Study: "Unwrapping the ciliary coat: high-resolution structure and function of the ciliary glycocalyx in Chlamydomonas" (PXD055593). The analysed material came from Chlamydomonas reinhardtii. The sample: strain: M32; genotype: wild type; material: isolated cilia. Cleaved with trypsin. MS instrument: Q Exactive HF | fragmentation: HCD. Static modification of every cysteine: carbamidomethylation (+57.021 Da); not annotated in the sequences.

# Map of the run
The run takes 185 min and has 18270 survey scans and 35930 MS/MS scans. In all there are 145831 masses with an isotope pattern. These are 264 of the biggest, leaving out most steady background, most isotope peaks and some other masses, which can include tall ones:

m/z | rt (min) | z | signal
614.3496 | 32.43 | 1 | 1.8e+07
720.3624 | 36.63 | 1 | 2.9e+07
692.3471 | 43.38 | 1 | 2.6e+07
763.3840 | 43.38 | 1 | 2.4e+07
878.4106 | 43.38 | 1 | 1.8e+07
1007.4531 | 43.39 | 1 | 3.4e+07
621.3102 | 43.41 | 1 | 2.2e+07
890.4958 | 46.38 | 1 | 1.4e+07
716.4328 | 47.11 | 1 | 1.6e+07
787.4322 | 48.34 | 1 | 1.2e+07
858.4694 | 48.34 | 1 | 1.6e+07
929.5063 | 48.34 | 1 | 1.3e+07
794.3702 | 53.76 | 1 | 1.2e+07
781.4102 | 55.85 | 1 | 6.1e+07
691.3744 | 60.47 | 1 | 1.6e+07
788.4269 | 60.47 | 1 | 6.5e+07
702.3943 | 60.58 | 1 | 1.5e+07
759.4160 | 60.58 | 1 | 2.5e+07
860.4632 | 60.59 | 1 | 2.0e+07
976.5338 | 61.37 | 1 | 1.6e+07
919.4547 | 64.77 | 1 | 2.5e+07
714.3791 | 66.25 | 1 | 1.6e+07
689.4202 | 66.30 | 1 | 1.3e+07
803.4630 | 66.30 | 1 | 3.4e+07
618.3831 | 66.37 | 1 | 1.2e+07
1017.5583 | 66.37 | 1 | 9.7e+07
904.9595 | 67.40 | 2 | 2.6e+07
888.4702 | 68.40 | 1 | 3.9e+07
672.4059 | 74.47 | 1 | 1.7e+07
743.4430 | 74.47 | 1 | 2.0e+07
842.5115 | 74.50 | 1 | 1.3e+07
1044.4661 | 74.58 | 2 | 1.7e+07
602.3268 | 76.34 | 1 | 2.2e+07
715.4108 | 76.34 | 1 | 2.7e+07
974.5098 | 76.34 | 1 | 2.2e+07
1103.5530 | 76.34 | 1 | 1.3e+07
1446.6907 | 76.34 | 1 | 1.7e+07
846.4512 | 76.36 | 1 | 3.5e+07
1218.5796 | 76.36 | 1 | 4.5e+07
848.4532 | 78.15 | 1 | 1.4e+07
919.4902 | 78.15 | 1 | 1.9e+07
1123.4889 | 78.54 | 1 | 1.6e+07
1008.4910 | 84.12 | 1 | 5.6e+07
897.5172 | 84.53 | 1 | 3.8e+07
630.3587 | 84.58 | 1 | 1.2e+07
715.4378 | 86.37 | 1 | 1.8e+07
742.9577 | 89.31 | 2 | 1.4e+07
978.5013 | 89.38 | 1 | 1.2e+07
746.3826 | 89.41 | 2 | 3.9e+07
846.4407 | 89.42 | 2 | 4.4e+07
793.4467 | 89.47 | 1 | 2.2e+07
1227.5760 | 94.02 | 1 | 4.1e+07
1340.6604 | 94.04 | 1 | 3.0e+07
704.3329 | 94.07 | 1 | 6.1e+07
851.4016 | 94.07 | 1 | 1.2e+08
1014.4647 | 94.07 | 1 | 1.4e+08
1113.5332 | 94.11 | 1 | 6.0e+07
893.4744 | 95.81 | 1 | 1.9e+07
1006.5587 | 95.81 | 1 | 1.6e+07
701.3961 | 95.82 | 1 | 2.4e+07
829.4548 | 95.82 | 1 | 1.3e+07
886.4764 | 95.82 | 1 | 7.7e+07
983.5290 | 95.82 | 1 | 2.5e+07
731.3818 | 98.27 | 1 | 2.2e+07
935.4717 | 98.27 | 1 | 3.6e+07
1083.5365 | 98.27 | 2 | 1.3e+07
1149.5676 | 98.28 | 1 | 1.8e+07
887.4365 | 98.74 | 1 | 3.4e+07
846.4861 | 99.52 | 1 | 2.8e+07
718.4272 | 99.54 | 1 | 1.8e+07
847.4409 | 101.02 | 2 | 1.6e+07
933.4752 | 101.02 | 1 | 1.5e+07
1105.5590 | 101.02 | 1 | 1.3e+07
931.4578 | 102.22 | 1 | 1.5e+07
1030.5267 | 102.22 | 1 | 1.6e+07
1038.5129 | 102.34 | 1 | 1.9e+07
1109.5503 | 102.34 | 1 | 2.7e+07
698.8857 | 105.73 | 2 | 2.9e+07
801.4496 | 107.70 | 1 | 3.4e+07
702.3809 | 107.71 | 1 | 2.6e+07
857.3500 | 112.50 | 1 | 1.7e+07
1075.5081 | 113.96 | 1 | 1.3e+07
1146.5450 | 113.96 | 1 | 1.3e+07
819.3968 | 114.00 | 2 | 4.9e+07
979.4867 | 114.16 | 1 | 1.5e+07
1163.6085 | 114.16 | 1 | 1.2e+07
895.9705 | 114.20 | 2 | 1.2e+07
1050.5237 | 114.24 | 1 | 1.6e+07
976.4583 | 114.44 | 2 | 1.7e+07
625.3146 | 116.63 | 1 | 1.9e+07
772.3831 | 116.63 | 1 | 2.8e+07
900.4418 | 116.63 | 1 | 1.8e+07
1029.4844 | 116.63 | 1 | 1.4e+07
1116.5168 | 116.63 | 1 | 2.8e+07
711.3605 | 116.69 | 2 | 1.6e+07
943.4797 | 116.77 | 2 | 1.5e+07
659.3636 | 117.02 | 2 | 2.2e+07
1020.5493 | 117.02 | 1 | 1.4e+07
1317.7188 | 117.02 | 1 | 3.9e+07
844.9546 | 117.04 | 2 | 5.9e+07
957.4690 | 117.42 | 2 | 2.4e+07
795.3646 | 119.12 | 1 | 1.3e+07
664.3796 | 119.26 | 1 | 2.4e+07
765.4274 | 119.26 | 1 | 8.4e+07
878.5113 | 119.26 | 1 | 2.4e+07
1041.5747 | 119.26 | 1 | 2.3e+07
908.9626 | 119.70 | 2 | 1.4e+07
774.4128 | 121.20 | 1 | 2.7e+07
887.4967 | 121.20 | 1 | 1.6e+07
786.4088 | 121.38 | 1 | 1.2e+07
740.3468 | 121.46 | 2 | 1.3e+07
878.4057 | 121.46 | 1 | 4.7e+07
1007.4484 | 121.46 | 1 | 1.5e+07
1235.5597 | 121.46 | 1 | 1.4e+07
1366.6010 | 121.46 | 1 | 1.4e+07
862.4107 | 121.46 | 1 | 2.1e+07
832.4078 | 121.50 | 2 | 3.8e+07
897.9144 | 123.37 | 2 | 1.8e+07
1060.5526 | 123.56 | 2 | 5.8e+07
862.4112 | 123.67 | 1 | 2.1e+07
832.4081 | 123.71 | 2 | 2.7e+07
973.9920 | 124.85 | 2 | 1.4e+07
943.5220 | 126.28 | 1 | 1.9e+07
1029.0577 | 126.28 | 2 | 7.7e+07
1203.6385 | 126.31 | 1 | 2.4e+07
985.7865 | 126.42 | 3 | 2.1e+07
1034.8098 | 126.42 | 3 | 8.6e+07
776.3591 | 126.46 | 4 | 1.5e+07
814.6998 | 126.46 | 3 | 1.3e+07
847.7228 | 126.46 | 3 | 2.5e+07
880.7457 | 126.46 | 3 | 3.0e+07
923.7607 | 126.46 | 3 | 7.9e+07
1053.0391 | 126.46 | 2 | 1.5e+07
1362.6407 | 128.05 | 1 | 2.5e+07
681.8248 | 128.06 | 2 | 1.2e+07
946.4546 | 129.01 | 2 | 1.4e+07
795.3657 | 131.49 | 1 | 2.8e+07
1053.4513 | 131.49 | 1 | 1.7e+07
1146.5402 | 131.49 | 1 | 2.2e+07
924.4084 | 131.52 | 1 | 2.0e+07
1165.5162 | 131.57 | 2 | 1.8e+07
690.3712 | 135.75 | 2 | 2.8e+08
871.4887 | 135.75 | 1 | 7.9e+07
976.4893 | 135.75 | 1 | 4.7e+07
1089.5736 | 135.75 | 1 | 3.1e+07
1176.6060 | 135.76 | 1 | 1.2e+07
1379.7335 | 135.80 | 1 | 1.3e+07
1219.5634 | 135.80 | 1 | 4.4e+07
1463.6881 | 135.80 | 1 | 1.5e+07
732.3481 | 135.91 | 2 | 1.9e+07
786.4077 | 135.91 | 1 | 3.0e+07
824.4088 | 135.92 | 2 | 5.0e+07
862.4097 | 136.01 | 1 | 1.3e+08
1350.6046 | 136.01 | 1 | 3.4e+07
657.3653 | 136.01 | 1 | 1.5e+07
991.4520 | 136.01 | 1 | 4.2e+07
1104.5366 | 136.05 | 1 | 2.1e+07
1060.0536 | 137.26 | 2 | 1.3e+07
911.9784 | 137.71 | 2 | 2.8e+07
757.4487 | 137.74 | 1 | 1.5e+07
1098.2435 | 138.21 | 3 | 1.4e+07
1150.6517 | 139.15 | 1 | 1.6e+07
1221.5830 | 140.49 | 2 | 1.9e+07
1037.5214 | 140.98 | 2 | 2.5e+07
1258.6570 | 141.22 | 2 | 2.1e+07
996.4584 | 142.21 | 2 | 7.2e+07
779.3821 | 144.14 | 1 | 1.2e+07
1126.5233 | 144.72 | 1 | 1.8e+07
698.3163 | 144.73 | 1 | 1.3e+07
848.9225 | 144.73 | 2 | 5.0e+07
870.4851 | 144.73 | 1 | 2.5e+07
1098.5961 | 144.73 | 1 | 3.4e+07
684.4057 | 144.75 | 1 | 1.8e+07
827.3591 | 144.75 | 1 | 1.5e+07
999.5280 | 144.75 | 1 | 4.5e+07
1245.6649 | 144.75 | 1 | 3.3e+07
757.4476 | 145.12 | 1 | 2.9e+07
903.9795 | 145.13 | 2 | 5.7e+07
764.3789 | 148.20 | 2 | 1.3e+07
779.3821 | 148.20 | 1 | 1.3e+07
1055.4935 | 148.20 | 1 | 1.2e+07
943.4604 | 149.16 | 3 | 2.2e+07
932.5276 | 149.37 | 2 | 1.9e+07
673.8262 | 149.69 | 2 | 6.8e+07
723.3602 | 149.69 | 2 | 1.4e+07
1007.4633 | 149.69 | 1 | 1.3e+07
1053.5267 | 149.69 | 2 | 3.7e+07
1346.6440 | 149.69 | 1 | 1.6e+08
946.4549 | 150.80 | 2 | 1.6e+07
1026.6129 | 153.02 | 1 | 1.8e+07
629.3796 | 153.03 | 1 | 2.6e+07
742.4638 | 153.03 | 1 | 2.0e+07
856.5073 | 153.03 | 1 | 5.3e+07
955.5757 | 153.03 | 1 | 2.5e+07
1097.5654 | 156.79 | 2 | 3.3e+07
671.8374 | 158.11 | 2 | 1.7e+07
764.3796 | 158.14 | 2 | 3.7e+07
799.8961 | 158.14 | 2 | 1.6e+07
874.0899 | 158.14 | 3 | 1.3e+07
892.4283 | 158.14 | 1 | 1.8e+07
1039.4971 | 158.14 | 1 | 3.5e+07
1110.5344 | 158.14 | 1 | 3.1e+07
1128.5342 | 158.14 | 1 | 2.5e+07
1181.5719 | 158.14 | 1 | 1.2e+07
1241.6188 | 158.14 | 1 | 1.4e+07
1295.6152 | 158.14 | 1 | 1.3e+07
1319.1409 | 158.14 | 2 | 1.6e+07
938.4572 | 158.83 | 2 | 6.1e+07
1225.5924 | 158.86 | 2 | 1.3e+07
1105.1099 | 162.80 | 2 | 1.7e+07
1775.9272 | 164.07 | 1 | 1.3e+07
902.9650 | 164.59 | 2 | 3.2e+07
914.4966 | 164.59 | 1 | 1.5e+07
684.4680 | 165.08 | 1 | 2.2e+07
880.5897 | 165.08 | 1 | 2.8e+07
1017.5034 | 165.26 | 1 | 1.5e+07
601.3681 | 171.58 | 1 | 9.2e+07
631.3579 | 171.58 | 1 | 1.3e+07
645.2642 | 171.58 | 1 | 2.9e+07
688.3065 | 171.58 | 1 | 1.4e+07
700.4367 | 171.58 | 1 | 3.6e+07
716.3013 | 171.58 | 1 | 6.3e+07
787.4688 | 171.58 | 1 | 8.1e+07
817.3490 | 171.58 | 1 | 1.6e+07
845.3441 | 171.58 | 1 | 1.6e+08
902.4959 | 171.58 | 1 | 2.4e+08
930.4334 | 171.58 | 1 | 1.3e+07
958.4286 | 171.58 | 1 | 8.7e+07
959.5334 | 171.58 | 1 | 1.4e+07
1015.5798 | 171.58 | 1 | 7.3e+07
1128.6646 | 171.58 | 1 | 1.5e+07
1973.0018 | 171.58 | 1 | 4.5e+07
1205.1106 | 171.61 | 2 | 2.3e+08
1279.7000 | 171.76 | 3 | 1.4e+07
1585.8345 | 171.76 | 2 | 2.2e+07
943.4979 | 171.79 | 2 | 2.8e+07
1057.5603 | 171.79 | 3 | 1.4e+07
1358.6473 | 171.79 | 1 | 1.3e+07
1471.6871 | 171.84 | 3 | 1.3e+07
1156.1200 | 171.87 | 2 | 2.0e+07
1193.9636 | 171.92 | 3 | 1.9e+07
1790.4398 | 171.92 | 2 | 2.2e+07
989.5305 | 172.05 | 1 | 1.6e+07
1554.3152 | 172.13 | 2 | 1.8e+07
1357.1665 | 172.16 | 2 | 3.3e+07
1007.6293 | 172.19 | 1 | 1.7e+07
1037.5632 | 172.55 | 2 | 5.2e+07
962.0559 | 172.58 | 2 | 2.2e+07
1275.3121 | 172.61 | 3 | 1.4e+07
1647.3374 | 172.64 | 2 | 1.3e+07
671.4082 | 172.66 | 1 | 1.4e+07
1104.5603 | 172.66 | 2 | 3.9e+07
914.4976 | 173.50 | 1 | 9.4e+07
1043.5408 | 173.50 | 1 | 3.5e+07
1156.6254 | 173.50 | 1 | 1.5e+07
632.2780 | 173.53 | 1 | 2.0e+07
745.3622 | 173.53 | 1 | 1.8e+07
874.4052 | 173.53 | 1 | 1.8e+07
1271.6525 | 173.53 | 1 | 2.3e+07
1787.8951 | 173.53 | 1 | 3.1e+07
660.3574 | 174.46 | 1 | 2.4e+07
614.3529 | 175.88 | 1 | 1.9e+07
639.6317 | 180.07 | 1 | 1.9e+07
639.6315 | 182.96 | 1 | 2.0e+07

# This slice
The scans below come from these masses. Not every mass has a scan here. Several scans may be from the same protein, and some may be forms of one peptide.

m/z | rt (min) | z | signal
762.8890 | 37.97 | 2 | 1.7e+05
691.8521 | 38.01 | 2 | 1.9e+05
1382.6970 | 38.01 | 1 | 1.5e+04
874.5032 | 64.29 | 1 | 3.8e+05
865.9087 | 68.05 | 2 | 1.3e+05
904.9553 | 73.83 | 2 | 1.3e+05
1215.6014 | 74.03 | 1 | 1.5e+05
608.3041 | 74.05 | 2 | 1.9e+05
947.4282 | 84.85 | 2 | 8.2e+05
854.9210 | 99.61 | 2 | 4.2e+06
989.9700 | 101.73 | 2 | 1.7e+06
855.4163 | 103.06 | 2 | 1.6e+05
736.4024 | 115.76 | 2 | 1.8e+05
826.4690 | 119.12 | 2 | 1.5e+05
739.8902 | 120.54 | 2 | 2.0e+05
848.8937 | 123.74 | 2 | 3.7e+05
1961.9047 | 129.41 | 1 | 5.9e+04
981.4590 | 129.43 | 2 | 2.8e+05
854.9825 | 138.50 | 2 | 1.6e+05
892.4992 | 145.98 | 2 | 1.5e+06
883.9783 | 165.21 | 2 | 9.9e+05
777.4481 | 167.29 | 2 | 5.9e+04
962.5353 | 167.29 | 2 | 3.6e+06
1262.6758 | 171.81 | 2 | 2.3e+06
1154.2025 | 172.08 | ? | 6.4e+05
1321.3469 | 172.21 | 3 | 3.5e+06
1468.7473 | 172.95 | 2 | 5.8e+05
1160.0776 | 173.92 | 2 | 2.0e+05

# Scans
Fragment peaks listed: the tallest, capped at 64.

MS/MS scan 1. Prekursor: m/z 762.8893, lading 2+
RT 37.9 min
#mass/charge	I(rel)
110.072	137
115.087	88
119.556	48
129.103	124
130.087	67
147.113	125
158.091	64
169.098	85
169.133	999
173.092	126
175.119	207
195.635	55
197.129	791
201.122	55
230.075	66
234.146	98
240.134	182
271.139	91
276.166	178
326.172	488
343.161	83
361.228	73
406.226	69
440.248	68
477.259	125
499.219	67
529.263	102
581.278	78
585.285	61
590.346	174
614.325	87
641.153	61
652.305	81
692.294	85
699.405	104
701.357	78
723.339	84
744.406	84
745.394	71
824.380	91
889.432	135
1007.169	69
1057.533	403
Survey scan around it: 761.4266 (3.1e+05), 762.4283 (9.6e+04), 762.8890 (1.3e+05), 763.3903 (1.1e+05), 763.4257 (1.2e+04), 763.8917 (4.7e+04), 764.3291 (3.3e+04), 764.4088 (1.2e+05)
Putative peptide: AAPVEPASTSHAATSK, high
Matched peaks:
mz,ion
147.113,y1
234.146,y2
406.226,y4
477.259,y5
614.325,y6
701.357,y7
889.432,y9
1057.533,y11
529.263,y11++
240.134,b3
129.103,y1-H2O
130.087,y1-NH3
585.285,y12-NH3++
115.087,a2
326.172,internal PVE
110.072,Imm-H

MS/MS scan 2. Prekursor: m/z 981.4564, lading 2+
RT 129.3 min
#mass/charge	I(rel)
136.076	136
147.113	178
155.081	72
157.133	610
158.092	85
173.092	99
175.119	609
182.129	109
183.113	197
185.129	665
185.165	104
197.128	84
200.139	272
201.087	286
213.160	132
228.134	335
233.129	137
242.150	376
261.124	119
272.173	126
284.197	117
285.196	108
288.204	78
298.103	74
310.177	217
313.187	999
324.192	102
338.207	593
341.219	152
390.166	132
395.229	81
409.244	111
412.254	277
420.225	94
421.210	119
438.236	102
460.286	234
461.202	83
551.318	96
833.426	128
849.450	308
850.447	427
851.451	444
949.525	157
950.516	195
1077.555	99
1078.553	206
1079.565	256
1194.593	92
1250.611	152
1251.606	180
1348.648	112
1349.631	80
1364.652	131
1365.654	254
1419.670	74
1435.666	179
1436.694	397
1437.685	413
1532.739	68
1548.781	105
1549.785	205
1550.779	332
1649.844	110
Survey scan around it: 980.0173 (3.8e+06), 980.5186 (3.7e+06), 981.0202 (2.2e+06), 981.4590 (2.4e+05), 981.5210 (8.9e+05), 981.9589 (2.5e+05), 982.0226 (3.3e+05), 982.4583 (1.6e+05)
Putative peptide: (-17.03)-QILAEADENDDDVIQYK, fairly high
Matched peaks:
mz,ion
147.113,y1
310.177,y2
438.236,y3
551.318,y4
338.207,b3
409.244,b4
420.225,y3-H2O
421.210,y3-NH3
197.128,a2
136.076,Imm-Y
Looks chimeric with: ALQVLANGDEVPYEATLR [z=2] - y1 175.119, b2 185.129, y2 288.204, b3 313.187, b4 412.254, y4 460.286, y7 849.450, y9 1077.555

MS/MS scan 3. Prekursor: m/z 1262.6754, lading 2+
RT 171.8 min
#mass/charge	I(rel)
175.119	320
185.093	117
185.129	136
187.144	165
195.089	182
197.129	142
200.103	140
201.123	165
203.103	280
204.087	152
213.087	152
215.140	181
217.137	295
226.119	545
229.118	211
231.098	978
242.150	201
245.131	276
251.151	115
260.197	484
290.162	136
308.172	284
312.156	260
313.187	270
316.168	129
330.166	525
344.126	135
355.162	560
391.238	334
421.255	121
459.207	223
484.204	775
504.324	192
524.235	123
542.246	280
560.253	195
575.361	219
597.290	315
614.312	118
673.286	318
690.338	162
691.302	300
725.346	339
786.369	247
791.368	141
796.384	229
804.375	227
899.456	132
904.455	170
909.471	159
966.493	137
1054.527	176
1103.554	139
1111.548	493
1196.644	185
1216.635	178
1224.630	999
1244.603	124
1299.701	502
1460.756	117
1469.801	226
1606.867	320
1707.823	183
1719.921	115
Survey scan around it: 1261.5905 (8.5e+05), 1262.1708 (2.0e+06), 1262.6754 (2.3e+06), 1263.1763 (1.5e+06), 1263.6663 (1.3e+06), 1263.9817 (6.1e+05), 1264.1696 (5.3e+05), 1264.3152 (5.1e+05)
Putative peptide: TEVETMLLHGLPQEELQALMLK via the M+1 peak, high
Matched peaks:
mz,ion
260.197,y2
391.238,y3
504.324,y4
575.361,y5
1299.701,y11
1469.801,y13
1606.867,y14
231.098,b2
330.166,b3
459.207,b4
560.253,b5
691.302,b6
804.375,b7
1054.527,b9
1111.548,b10
1224.630,b11
1707.823,b15
213.087,b2-H2O
312.156,b3-H2O
542.246,b5-H2O
673.286,b6-H2O
786.369,b7-H2O
899.456,b8-H2O
203.103,a2
1196.644,a11
185.129,internal AL
195.089,internal HG
200.103,internal QA
201.123,internal EV-CO
217.137,internal ML-CO
226.119,internal PQ
229.118,internal EV
242.150,internal LQ
245.131,internal ML
251.151,internal LH
308.172,internal LHG
313.187,internal LQA
316.168,internal ALM
355.162,internal PQE
421.255,internal LLHG
484.204,internal PQEE
597.290,internal PQEEL
725.346,internal PQEELQ

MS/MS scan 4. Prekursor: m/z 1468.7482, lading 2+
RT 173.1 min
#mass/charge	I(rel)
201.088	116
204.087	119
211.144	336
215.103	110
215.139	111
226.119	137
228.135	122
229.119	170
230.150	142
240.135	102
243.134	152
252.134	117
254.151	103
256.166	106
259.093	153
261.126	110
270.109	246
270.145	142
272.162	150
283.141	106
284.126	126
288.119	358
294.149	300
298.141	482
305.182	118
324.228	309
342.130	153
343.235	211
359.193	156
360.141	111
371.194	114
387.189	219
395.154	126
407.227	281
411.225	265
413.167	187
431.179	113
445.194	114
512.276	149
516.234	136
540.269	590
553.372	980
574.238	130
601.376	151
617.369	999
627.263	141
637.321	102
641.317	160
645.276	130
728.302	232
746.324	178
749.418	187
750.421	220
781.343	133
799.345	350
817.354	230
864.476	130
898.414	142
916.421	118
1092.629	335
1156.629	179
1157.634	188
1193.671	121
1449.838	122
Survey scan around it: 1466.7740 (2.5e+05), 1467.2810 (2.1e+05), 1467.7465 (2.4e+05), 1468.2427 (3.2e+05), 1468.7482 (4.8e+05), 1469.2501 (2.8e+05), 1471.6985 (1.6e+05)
Putative peptide: ATDVEETAVMFDIAALTPAELEPILM(+15.99)K via the M+2 peak, fairly high
Matched peaks:
mz,ion
294.149,y2
407.227,y3
617.369,y5
1156.629,y10
288.119,b3
387.189,b4
516.234,b5
645.276,b6
746.324,b7
817.354,b8
916.421,b9
230.150,y2-CH4SO
343.235,y3-CH4SO
553.372,y5-CH4SO
1092.629,y10-CH4SO
1193.671,y11-CH4SO
270.109,b3-H2O
627.263,b6-H2O
728.302,b7-H2O
799.345,b8-H2O
898.414,b9-H2O
359.193,a4
252.134,internal TPA-H2O
254.151,internal TAV-H2O
256.166,internal IAA
270.145,internal TPA
272.162,internal TAV
298.141,internal PAE
324.228,internal PIL
342.130,internal EET-H2O
360.141,internal EET
371.194,internal DIAA
411.225,internal PAEL
431.179,internal EETA
445.194,internal TDVE
540.269,internal PAELE
637.321,internal PAELEP
1157.634,y10 iso1

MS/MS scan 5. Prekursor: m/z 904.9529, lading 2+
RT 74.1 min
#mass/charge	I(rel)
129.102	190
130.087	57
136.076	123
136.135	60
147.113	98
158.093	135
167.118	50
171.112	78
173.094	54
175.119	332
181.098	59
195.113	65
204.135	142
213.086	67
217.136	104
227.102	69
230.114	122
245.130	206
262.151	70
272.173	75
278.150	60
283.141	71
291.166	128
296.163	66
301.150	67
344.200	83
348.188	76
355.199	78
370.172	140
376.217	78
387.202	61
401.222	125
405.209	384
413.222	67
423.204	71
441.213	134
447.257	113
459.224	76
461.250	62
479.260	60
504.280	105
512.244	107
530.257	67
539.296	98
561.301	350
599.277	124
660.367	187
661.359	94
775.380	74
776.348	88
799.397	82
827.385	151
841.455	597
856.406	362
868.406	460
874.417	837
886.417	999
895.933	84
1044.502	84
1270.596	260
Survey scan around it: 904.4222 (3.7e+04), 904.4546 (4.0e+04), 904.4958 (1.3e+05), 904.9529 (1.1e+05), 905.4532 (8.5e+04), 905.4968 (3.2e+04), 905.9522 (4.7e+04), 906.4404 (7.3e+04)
Putative peptide: (-17.03)-QTGLRPETSYASTTASR, medium
Matched peaks:
mz,ion
175.119,y1
262.151,y2
856.406,y8
1044.502,y10
1270.596,y12
213.086,b2
539.296,b5
158.093,y1-NH3
895.933,p-H2O++
136.076,Imm-Y

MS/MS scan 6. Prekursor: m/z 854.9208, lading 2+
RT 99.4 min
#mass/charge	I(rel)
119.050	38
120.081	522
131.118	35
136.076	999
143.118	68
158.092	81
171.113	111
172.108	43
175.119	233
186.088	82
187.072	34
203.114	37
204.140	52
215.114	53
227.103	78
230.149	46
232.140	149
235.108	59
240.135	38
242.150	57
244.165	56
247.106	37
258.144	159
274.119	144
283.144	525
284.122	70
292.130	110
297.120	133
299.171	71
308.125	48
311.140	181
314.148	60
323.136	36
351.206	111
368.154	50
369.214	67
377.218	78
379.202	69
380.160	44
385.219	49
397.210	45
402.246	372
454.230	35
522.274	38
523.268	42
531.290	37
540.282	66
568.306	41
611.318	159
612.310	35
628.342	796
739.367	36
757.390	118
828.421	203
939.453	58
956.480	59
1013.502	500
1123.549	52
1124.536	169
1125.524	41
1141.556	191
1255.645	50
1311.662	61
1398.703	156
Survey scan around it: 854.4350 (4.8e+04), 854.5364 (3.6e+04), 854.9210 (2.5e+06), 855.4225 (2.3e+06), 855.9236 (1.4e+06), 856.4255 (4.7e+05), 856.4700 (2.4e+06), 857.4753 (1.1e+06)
Putative peptide: YFSGLQGQAEPEGLGR, high
Matched peaks:
mz,ion
175.119,y1
232.140,y2
402.246,y4
531.290,y5
628.342,y6
757.390,y7
828.421,y8
956.480,y9
1013.502,y10
1141.556,y11
1311.662,y13
1398.703,y14
311.140,b2
158.092,y1-NH3
215.114,y2-NH3
385.219,y4-NH3
611.318,y6-NH3
739.367,y7-H2O
939.453,y9-NH3
1123.549,y11-H2O
1124.536,y11-NH3
380.160,b3-H2O
283.144,a2
143.118,internal GL-CO
171.113,internal GL
186.088,internal QG
187.072,internal EG
227.103,internal EP
235.108,internal FS
240.135,internal SGL-H2O
242.150,internal LQ
258.144,internal SGL
274.119,internal FSG-H2O
284.122,internal PEG
292.130,internal FSG
299.171,internal GLQ
314.148,internal QGQ
397.210,internal PEGL
454.230,internal PEGLG
120.081,Imm-F
136.076,Imm-Y

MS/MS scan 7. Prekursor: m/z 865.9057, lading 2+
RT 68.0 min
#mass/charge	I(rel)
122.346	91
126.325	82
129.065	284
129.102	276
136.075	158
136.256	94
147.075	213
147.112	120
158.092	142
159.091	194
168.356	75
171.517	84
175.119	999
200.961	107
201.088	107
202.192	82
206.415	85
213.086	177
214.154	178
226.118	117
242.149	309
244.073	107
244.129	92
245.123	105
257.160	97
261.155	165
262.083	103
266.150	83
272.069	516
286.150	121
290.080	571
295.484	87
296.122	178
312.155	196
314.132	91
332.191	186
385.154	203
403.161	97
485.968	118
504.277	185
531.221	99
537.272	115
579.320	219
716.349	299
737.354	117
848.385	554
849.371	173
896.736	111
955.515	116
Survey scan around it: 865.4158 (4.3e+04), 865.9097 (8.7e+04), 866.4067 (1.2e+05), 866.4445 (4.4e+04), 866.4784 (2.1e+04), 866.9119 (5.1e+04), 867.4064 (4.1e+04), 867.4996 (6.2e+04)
Putative peptide: ECIQIQGGEPDTAANK, high
Matched peaks:
mz,ion
147.112,y1
261.155,y2
332.191,y3
504.277,y5
716.349,y7
290.080,b2
403.161,b3
531.221,b4
129.102,y1-H2O
244.129,y2-NH3
272.069,b2-H2O
385.154,b3-H2O
262.083,a2
296.122,internal PDT-H2O
314.132,internal PDT

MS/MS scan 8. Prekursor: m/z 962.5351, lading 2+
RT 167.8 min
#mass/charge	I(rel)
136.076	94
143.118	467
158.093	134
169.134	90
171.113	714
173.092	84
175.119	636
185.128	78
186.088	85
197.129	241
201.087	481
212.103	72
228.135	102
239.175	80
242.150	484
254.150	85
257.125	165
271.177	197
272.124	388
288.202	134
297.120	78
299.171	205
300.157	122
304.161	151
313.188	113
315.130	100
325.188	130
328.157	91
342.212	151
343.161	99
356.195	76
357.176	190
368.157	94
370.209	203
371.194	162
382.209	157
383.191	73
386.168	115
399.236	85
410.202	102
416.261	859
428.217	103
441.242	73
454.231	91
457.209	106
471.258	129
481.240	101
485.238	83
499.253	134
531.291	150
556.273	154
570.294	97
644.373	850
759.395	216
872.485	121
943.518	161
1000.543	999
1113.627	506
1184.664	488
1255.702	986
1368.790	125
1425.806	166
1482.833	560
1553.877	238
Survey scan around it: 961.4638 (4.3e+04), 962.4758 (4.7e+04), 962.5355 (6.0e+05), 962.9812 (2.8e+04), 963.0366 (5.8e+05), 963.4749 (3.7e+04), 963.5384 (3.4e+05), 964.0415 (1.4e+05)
Putative peptide: AVAEAGGIAALGALDLDQLR, high
Matched peaks:
mz,ion
175.119,y1
288.202,y2
416.261,y3
531.291,y4
644.373,y5
759.395,y6
872.485,y7
943.518,y8
1000.543,y9
1113.627,y10
1184.664,y11
1255.702,y12
1368.790,y13
1425.806,y14
1482.833,y15
1553.877,y16
171.113,b2
242.150,b3
371.194,b4
499.253,b6
556.273,b7
158.093,y1-NH3
271.177,y2-NH3
399.236,y3-NH3
481.240,b6-H2O
143.118,a2
471.258,a6
173.092,internal AE-CO
185.128,internal IA
186.088,internal AGG
201.087,internal AE
228.135,internal GGI
272.124,internal AEA
299.171,internal AGGI
300.157,internal VAE
313.188,internal GIAA
315.130,internal EAGG
357.176,internal LDQ

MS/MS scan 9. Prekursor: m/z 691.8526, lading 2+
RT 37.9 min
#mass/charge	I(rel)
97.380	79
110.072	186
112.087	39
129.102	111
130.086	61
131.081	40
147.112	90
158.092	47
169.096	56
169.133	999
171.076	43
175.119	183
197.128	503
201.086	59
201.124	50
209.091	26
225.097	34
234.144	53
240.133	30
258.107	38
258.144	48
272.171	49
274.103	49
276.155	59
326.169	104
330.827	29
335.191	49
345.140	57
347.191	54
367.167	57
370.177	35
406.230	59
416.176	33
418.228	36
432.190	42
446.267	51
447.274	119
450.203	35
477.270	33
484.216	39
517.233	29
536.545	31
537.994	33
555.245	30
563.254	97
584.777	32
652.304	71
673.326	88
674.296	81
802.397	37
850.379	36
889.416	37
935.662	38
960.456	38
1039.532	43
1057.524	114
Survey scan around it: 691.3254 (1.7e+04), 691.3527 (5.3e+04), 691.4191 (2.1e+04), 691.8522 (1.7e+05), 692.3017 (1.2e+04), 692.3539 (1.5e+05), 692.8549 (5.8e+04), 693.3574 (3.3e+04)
Relative to scan 1, this peptide measures about 142.07 Da lighter. Shared peaks include that scan's y1, y2, y4, y5 and y11.
Putative peptide: PVEPASTSHAATSK, high
Matched peaks:
mz,ion
147.112,y1
234.144,y2
335.191,y3
406.230,y4
477.270,y5
802.397,y8
960.456,y10
1057.524,y11
197.128,b2
326.169,b3
129.102,y1-H2O
130.086,y1-NH3
584.777,y12-H2O++
169.133,a2
169.096,internal PA
225.097,internal SH
110.072,Imm-H

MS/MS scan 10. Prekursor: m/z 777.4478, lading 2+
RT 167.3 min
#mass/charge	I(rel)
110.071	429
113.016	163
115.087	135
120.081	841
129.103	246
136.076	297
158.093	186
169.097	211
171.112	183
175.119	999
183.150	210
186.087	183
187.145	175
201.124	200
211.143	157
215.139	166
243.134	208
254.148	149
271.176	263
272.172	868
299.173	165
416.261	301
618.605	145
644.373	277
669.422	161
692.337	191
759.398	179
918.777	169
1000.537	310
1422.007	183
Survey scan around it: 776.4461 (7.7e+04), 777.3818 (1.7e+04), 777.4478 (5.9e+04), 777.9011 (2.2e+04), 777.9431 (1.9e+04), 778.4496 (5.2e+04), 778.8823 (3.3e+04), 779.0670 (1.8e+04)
Relative to scan 8, the neutral mass is about 370.17 Da lighter. The peaks in common include that scan's y1, y3, y5, y6 and y9.
Putative peptide: AGGIAALGALDLDQLR, fairly high
Matched peaks:
mz,ion
175.119,y1
416.261,y3
644.373,y5
759.398,y6
1000.537,y9
186.087,b3
299.173,b4
271.176,y2-NH3
158.093,a3

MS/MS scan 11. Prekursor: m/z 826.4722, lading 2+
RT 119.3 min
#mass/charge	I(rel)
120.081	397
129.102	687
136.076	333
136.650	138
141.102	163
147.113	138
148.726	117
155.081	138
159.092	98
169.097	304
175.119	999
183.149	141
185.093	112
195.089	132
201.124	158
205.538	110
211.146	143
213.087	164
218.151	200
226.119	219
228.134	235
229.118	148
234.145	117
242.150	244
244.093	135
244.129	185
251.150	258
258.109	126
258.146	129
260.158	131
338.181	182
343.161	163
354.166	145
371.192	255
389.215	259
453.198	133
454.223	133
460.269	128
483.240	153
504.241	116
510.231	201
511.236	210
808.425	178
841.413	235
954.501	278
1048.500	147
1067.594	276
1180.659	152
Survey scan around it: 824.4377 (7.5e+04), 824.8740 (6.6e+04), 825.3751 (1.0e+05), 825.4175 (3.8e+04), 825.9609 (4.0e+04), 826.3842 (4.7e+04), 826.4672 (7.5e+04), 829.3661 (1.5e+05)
Putative peptide: KDINLILSHIDVDR via the M+1 peak, high
Matched peaks:
mz,ion
175.119,y1
389.215,y3
504.241,y4
841.413,y7
954.501,y8
1067.594,y9
1180.659,y10
244.129,b2
226.119,b2-H2O
338.181,internal LSH
343.161,internal DIN

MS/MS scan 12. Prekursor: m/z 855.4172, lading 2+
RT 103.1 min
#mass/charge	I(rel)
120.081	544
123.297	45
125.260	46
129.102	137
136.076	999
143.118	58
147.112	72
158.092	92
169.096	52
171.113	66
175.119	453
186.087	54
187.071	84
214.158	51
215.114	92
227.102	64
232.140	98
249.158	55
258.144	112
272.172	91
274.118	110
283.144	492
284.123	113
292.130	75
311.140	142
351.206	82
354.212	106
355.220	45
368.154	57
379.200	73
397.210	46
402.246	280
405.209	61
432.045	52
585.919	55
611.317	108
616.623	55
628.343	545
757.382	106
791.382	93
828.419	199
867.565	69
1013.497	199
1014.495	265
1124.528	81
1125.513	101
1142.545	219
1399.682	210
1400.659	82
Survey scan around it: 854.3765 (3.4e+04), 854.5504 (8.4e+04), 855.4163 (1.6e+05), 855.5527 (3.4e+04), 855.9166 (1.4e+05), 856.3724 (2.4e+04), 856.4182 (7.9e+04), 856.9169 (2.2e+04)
Putative peptide: YFSGLQ(+0.98)GQAEPEGLGR, low; else YFSGLQGQ(+0.98)AEPEGLGR, low
These differ only in where the modification sits.
Matched peaks, taking the likeliest candidate:
mz,ion
175.119,y1
232.140,y2
402.246,y4
628.343,y6
757.382,y7
828.419,y8
1013.497,y10
1142.545,y11
1399.682,y14
311.140,b2
158.092,y1-NH3
215.114,y2-NH3
611.317,y6-NH3
1124.528,y11-H2O
1125.513,y11-NH3
283.144,a2
143.118,internal GL-CO
171.113,internal GL
186.087,internal GQ
187.071,internal Q(+0.98)G
227.102,internal EP
258.144,internal SGL
274.118,internal FSG-H2O
284.123,internal PEG
292.130,internal FSG
397.210,internal PEGL
120.081,Imm-F
136.076,Imm-Y

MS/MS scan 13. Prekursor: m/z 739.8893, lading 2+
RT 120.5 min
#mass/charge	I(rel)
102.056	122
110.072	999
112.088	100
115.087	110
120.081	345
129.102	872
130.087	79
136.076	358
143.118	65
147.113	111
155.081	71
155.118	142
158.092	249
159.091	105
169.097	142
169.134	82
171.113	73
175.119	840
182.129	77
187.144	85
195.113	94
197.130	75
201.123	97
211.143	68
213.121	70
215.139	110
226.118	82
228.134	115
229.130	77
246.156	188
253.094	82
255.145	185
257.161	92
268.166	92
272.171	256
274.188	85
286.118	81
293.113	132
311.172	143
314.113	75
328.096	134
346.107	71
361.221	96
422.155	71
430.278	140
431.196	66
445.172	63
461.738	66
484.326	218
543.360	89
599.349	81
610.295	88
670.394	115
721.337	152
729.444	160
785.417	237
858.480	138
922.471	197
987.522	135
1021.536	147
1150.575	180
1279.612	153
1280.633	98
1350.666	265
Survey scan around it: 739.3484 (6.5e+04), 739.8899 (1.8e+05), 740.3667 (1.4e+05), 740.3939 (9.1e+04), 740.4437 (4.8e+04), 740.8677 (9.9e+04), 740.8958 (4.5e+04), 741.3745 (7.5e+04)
Putative peptide: KAEYEEWLGVVR, high
Matched peaks:
mz,ion
175.119,y1
274.188,y2
430.278,y4
543.360,y5
729.444,y6
858.480,y7
987.522,y8
1150.575,y9
1279.612,y10
1350.666,y11
158.092,y1-NH3
257.161,y2-NH3
182.129,b2-H2O
311.172,b3-H2O
422.155,internal EYE
445.172,internal EEW
102.056,Imm-E
112.088,Imm-R-NH3
136.076,Imm-Y
159.091,Imm-W

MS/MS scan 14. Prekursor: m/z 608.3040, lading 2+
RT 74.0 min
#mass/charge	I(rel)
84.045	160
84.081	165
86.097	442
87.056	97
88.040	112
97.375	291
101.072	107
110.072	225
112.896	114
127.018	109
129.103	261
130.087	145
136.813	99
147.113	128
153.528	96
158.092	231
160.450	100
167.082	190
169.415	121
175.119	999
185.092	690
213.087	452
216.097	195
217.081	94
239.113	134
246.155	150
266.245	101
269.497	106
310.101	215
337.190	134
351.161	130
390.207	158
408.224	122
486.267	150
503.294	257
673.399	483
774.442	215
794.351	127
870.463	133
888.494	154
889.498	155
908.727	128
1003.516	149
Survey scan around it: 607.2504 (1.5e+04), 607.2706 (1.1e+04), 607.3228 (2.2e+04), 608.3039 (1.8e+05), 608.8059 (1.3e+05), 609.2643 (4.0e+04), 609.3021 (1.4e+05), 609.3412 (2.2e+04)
Putative peptide: DPDNTGLLSQR, high
Matched peaks:
mz,ion
175.119,y1
390.207,y3
503.294,y4
673.399,y6
774.442,y7
888.494,y8
1003.516,y9
213.087,b2
158.092,y1-NH3
486.267,y4-NH3
310.101,b3-H2O
88.040,a1
185.092,a2
216.097,internal NT
84.045,Imm-Q-NH3
86.097,Imm-L/I
87.056,Imm-N
101.072,Imm-Q
889.498,y8 iso1

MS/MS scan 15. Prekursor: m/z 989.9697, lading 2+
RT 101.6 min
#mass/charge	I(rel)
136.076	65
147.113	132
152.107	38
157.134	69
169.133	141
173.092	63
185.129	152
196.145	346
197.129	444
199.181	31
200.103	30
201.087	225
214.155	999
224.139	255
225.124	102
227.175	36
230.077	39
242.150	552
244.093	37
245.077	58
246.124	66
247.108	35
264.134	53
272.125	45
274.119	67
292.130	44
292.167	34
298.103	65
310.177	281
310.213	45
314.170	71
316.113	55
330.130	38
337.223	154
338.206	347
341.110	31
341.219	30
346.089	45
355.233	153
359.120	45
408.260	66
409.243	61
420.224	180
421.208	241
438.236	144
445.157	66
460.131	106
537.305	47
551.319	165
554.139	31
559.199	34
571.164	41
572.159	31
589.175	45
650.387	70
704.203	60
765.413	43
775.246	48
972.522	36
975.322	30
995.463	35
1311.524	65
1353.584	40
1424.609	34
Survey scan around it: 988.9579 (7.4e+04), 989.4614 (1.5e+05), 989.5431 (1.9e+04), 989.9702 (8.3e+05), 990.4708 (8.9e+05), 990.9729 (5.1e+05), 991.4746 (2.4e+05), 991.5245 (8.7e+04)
Compared with scan 2, this peptide measures about 17.03 Da heavier. The peaks in common include scan 2's y1, y2, y3 and y4. Moved by the same mass: that scan's b3 to 355.233.
Putative peptide: QILAEADENDDDVIQYK, high
Matched peaks:
mz,ion
147.113,y1
310.177,y2
438.236,y3
551.319,y4
650.387,y5
765.413,y6
995.463,y8
1353.584,y11
1424.609,y12
242.150,b2
355.233,b3
292.167,y2-H2O
420.224,y3-H2O
421.208,y3-NH3
224.139,b2-H2O
225.124,b2-NH3
337.223,b3-H2O
338.206,b3-NH3
408.260,b4-H2O
409.243,b4-NH3
537.305,b5-H2O
1311.524,b12-H2O
214.155,a2
157.134,internal LA-CO
173.092,internal AE-CO
185.129,internal LA
199.181,internal IL-CO
201.087,internal AE
227.175,internal IL
230.077,internal ND
244.093,internal EN
245.077,internal DE
264.134,internal QY-CO
272.125,internal AEA
292.130,internal QY
298.103,internal EAD-H2O
314.170,internal LAE
316.113,internal EAD
330.130,internal DDV
341.110,internal DEN-H2O
341.219,internal VIQ
346.089,internal DDD
359.120,internal DEN
445.157,internal EADE
460.131,internal NDDD
136.076,Imm-Y

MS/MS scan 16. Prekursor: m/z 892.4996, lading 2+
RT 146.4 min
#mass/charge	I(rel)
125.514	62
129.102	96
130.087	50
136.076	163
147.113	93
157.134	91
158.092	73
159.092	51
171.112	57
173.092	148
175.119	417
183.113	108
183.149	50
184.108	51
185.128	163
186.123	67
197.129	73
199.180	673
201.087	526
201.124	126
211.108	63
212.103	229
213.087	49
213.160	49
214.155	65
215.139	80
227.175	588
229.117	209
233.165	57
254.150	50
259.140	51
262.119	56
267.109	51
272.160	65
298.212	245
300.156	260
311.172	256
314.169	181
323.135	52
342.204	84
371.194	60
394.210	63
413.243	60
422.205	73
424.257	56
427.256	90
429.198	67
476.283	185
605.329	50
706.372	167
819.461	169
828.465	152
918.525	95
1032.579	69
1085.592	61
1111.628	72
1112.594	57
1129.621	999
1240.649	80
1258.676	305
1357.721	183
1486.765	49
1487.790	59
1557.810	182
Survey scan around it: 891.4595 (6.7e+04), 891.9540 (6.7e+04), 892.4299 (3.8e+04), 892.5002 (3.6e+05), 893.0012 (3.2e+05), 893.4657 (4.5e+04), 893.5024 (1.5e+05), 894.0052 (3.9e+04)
Putative peptide: LIAEVEPNVITESLTR, high
Matched peaks:
mz,ion
175.119,y1
476.283,y4
605.329,y5
706.372,y6
819.461,y7
918.525,y8
1032.579,y9
1129.621,y10
1258.676,y11
1357.721,y12
1486.765,y13
1557.810,y14
227.175,b2
298.212,b3
427.256,b4
158.092,y1-NH3
259.140,y2-NH3
1112.594,y10-NH3
1240.649,y11-H2O
199.180,a2
157.134,internal IA-CO
173.092,internal AE-CO
183.113,internal SL-H2O
184.108,internal PN-CO
185.128,internal IA
197.129,internal IT-H2O
201.087,internal AE
201.124,internal SL
211.108,internal EV-H2O
212.103,internal PN
213.160,internal VI
215.139,internal IT
229.117,internal EV
300.156,internal AEV
311.172,internal PNV
314.169,internal IAE
424.257,internal PNVI
429.198,internal AEVE

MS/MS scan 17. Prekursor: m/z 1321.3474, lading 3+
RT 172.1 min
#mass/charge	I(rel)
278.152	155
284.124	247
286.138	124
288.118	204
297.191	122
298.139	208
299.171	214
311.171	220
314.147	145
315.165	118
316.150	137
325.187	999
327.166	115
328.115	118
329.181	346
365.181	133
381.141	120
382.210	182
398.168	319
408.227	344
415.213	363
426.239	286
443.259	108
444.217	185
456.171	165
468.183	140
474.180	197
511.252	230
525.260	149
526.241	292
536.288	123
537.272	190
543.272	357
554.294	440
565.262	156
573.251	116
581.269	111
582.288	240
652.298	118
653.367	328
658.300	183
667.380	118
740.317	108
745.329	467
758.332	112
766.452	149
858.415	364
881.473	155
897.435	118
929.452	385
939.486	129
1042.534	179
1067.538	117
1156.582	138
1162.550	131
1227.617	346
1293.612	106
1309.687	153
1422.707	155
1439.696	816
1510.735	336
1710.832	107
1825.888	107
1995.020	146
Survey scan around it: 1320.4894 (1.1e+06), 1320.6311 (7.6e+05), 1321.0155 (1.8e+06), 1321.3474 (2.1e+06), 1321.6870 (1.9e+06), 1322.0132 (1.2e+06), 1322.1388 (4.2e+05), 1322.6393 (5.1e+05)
Putative peptide: VDTEGAGQLTLPQVTQVLDGLNSLAPDANLALSDQHMK via the M+2 peak, low; else VDTEGAGQLTLPQVTQVLDGLN(+0.98)SLAPDANLALSDQHMK via the M+1 peak, very low
The extra dalton could be deamidation or an isotope peak.
Matched peaks, taking the likeliest candidate:
mz,ion
278.152,y2
415.213,y3
543.272,y4
658.300,y5
745.329,y6
858.415,y7
929.452,y8
1042.534,y9
1156.582,y10
1227.617,y11
1439.696,y13
1510.735,y14
1710.832,y16
316.150,b3
573.251,b6
758.332,b8
525.260,y4-H2O
526.241,y4-NH3
298.139,b3-H2O
740.317,b8-H2O
1067.538,b11-H2O
284.124,internal APD
286.138,internal LDG
288.118,internal TEG
299.171,internal GQL
311.171,internal QVT-H2O
314.147,internal GAGQ
315.165,internal LNS
325.187,internal PQV
329.181,internal QVT
398.168,internal PDAN
468.183,internal SDQH
511.252,internal PDANL
554.294,internal PQVTQ
582.288,internal PDANLA
653.367,internal PQVTQV

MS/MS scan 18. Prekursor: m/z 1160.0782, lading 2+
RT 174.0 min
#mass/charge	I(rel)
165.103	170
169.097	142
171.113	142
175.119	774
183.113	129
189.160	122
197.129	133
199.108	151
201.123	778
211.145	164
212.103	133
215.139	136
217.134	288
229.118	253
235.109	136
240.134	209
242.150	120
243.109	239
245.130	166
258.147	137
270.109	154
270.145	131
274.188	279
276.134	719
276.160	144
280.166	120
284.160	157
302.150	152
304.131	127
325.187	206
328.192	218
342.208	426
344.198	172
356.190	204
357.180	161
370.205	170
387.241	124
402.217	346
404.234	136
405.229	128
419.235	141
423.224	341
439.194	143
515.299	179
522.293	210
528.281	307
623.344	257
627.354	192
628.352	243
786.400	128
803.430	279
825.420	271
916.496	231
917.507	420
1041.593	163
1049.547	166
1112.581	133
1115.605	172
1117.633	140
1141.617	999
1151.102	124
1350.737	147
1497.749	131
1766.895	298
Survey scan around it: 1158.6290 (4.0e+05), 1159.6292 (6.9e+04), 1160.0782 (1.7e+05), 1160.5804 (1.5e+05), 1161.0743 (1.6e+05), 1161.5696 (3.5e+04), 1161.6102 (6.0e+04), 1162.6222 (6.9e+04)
Putative peptide: DLQNSFFNQLTSVAMTVFEK, fairly high
Matched peaks:
mz,ion
276.160,y2
423.224,y3
522.293,y4
623.344,y5
825.420,y7
1112.581,y10
229.118,b2
357.180,b3
258.147,y2-H2O
201.123,a2

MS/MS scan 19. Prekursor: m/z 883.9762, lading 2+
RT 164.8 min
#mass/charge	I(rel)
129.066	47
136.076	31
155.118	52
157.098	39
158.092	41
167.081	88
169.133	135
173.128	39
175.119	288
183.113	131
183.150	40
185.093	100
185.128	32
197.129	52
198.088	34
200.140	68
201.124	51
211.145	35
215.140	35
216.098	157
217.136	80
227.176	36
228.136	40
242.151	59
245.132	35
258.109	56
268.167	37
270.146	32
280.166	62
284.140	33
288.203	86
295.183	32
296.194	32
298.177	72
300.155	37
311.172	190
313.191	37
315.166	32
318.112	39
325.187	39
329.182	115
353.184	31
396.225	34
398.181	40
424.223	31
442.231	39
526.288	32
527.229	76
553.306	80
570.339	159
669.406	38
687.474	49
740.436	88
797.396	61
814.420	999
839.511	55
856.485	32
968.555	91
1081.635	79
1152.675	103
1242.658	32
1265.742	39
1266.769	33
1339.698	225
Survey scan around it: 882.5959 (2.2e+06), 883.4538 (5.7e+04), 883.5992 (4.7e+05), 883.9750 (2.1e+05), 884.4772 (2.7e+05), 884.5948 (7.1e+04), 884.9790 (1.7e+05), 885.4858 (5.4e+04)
Putative peptide: LSQVPSLLDPWNEIR, high
Matched peaks:
mz,ion
175.119,y1
288.203,y2
814.420,y6
1242.658,y10
1339.698,y11
201.124,b2
329.182,b3
158.092,y1-NH3
797.396,y6-NH3
183.113,b2-H2O
311.172,b3-H2O
173.128,a2
157.098,internal PS-CO
167.081,internal PS-H2O
169.133,internal VP-CO
185.093,internal PS
197.129,internal VP
198.088,internal SQ-H2O
200.140,internal QV-CO
216.098,internal SQ
227.176,internal LL
228.136,internal QV
280.166,internal PSL-H2O
284.140,internal PW
298.177,internal PSL
315.166,internal SQV
325.187,internal QVP
398.181,internal PWN
526.288,internal PSLLD
527.229,internal PWNE

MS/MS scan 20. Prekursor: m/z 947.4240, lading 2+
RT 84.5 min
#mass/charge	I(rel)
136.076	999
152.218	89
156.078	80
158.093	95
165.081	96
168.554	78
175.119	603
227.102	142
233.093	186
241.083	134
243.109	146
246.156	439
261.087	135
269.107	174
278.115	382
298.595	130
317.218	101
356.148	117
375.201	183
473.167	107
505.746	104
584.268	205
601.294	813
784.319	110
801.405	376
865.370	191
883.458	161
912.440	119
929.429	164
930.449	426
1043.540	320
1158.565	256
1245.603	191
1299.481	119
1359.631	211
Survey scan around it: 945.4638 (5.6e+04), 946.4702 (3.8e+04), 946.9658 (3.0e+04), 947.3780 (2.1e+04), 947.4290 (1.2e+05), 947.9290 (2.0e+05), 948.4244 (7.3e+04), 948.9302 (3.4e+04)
Putative peptide: YNQENSDIESLPEEAR, high
Matched peaks:
mz,ion
175.119,y1
246.156,y2
375.201,y3
601.294,y5
801.405,y7
930.449,y8
1043.540,y9
1158.565,y10
1245.603,y11
1359.631,y12
278.115,b2
158.093,y1-NH3
584.268,y5-NH3
912.440,y8-H2O
261.087,b2-NH3
227.102,internal PE
243.109,internal NQ
356.148,internal PEE
136.076,Imm-Y

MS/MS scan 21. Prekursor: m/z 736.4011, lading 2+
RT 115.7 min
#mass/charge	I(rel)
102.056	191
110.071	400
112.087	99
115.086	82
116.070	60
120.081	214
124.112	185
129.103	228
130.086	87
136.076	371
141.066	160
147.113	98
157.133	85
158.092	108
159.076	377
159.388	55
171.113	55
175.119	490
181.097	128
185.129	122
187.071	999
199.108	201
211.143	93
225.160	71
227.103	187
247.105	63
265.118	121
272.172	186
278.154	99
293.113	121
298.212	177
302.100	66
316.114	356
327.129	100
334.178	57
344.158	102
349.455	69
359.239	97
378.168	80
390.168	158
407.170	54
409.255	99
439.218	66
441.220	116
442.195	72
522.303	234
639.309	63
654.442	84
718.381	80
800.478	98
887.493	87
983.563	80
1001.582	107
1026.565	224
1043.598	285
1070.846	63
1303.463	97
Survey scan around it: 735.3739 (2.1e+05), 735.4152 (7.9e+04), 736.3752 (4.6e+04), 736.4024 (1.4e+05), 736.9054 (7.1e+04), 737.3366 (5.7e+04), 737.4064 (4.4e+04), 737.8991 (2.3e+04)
Putative peptide: GEELPEYLLRPR, fairly high
Matched peaks:
mz,ion
175.119,y1
272.172,y2
654.442,y5
409.255,y6++
1043.598,y8
522.303,y8++
187.071,b2
316.114,b3
158.092,y1-NH3
800.478,y6-NH3
1026.565,y8-NH3
159.076,a2
199.108,internal PE-CO
211.143,internal LP
227.103,internal PE
265.118,internal EY-CO
293.113,internal EY
390.168,internal PEY
102.056,Imm-E
112.087,Imm-R-NH3
136.076,Imm-Y

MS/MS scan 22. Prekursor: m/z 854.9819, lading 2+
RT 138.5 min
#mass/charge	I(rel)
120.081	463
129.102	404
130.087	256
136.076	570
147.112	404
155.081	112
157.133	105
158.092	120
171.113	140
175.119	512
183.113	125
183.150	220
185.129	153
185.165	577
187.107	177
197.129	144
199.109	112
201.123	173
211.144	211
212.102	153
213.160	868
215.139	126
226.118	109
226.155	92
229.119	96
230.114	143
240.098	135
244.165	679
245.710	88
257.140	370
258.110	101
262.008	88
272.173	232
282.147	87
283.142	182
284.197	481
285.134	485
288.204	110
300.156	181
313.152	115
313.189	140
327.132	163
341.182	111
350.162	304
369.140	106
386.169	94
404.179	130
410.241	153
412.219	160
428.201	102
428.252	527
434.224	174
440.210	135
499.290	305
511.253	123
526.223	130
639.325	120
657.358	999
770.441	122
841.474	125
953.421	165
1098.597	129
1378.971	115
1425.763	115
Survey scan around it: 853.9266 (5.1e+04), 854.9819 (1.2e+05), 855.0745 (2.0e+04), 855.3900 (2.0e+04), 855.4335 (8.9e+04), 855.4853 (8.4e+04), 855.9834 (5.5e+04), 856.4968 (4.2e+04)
Putative peptide: LVALDVEQAISAAPSPK, high
Matched peaks:
mz,ion
147.112,y1
244.165,y2
428.252,y4
499.290,y5
657.358,y7
770.441,y8
841.474,y9
1098.597,y11
1425.763,y14
213.160,b2
284.197,b3
129.102,y1-H2O
130.087,y1-NH3
226.155,y2-H2O
313.189,y3-H2O
410.241,y4-H2O
185.165,a2
157.133,internal AL-CO
171.113,internal VA
183.113,internal IS-H2O
185.129,internal AL
201.123,internal IS
212.102,internal SAA-H2O
229.119,internal LD
230.114,internal SAA
240.098,internal EQ-H2O
258.110,internal EQ
282.147,internal PSP
300.156,internal ALD

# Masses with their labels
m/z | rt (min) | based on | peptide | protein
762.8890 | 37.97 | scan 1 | AAPVEPASTSHAATSK | EF-hand domain-containing protein (A0A2K3DL29)
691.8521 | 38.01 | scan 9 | PVEPASTSHAATSK | EF-hand domain-containing protein (A0A2K3DL29)
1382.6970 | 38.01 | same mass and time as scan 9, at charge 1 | PVEPASTSHAATSK | EF-hand domain-containing protein (A0A2K3DL29)
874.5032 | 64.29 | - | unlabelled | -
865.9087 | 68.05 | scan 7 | ECIQIQGGEPDTAANK | DRC3
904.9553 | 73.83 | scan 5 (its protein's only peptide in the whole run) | (-17.03)-QTGLRPETSYASTTASR (uncertain) | Flagellar associated protein (A0A2K3CS70), if the peptide is right (rests on one peptide)
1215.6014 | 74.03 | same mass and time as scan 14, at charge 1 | DPDNTGLLSQR | EF-hand domain-containing protein (A0A2K3DL29)
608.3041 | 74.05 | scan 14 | DPDNTGLLSQR | EF-hand domain-containing protein (A0A2K3DL29)
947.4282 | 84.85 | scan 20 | YNQENSDIESLPEEAR | DRC3
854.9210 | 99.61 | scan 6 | YFSGLQGQAEPEGLGR | EF-hand domain-containing protein (A0A2K3DL29)
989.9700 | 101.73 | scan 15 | QILAEADENDDDVIQYK | EF-hand domain-containing protein (A0A2K3DL29)
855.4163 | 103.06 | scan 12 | YFSGLQ(+0.98)GQAEPEGLGR (site uncertain) | EF-hand domain-containing protein (A0A2K3DL29)
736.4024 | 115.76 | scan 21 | GEELPEYLLRPR | EF-hand domain-containing protein (A0A2K3E450)
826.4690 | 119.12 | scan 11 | KDINLILSHIDVDR via the M+1 peak | EF-hand domain-containing protein (A0A2K3DL29)
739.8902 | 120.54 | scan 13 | KAEYEEWLGVVR | DRC3
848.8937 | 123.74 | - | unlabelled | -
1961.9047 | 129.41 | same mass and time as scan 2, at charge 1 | (-17.03)-QILAEADENDDDVIQYK | EF-hand domain-containing protein (A0A2K3DL29)
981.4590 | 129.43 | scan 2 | (-17.03)-QILAEADENDDDVIQYK | EF-hand domain-containing protein (A0A2K3DL29)
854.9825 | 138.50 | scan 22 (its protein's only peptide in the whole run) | LVALDVEQAISAAPSPK | Uncharacterized protein (A0A2K3CW18) (rests on one peptide)
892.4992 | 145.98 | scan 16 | LIAEVEPNVITESLTR | DRC3
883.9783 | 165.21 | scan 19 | LSQVPSLLDPWNEIR | DRC3
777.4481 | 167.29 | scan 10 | AGGIAALGALDLDQLR | EF-hand domain-containing protein (A0A2K3DL29)
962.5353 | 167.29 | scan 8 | AVAEAGGIAALGALDLDQLR | EF-hand domain-containing protein (A0A2K3DL29)
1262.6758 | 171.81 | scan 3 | TEVETMLLHGLPQEELQALMLK via the M+1 peak | EF-hand domain-containing protein (A0A2K3DL29)
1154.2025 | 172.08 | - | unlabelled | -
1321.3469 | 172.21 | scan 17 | VDTEGAGQLTLPQVTQVLDGLNSLAPDANLALSDQHMK via the M+2 peak (uncertain) | EF-hand domain-containing protein (A0A2K3DL29)
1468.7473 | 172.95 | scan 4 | ATDVEETAVMFDIAALTPAELEPILM(+15.99)K via the M+2 peak | EF-hand domain-containing protein (A0A2K3DL29)
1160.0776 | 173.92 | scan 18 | DLQNSFFNQLTSVAMTVFEK | DRC3

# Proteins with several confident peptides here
- Scans 1, 2, 3, 4, 6, 8, 9, 10, 11, 12, 14, 15 and 17: 11 peptides of EF-hand domain-containing protein (CHLRE_07g347050v5, A0A2K3DL29). These scans cover residues 41-99, 135-151, 183-204, 236-249, 298-308, 375-394 and 404-441 of its 500 residues.
- Scans 7, 13, 16, 18, 19 and 20: 6 peptides of Dynein regulatory complex subunit 3 (DRC3, A8IVX2). These scans cover residues 7-38, 263-277, 299-310 and 405-440 of its 524 residues.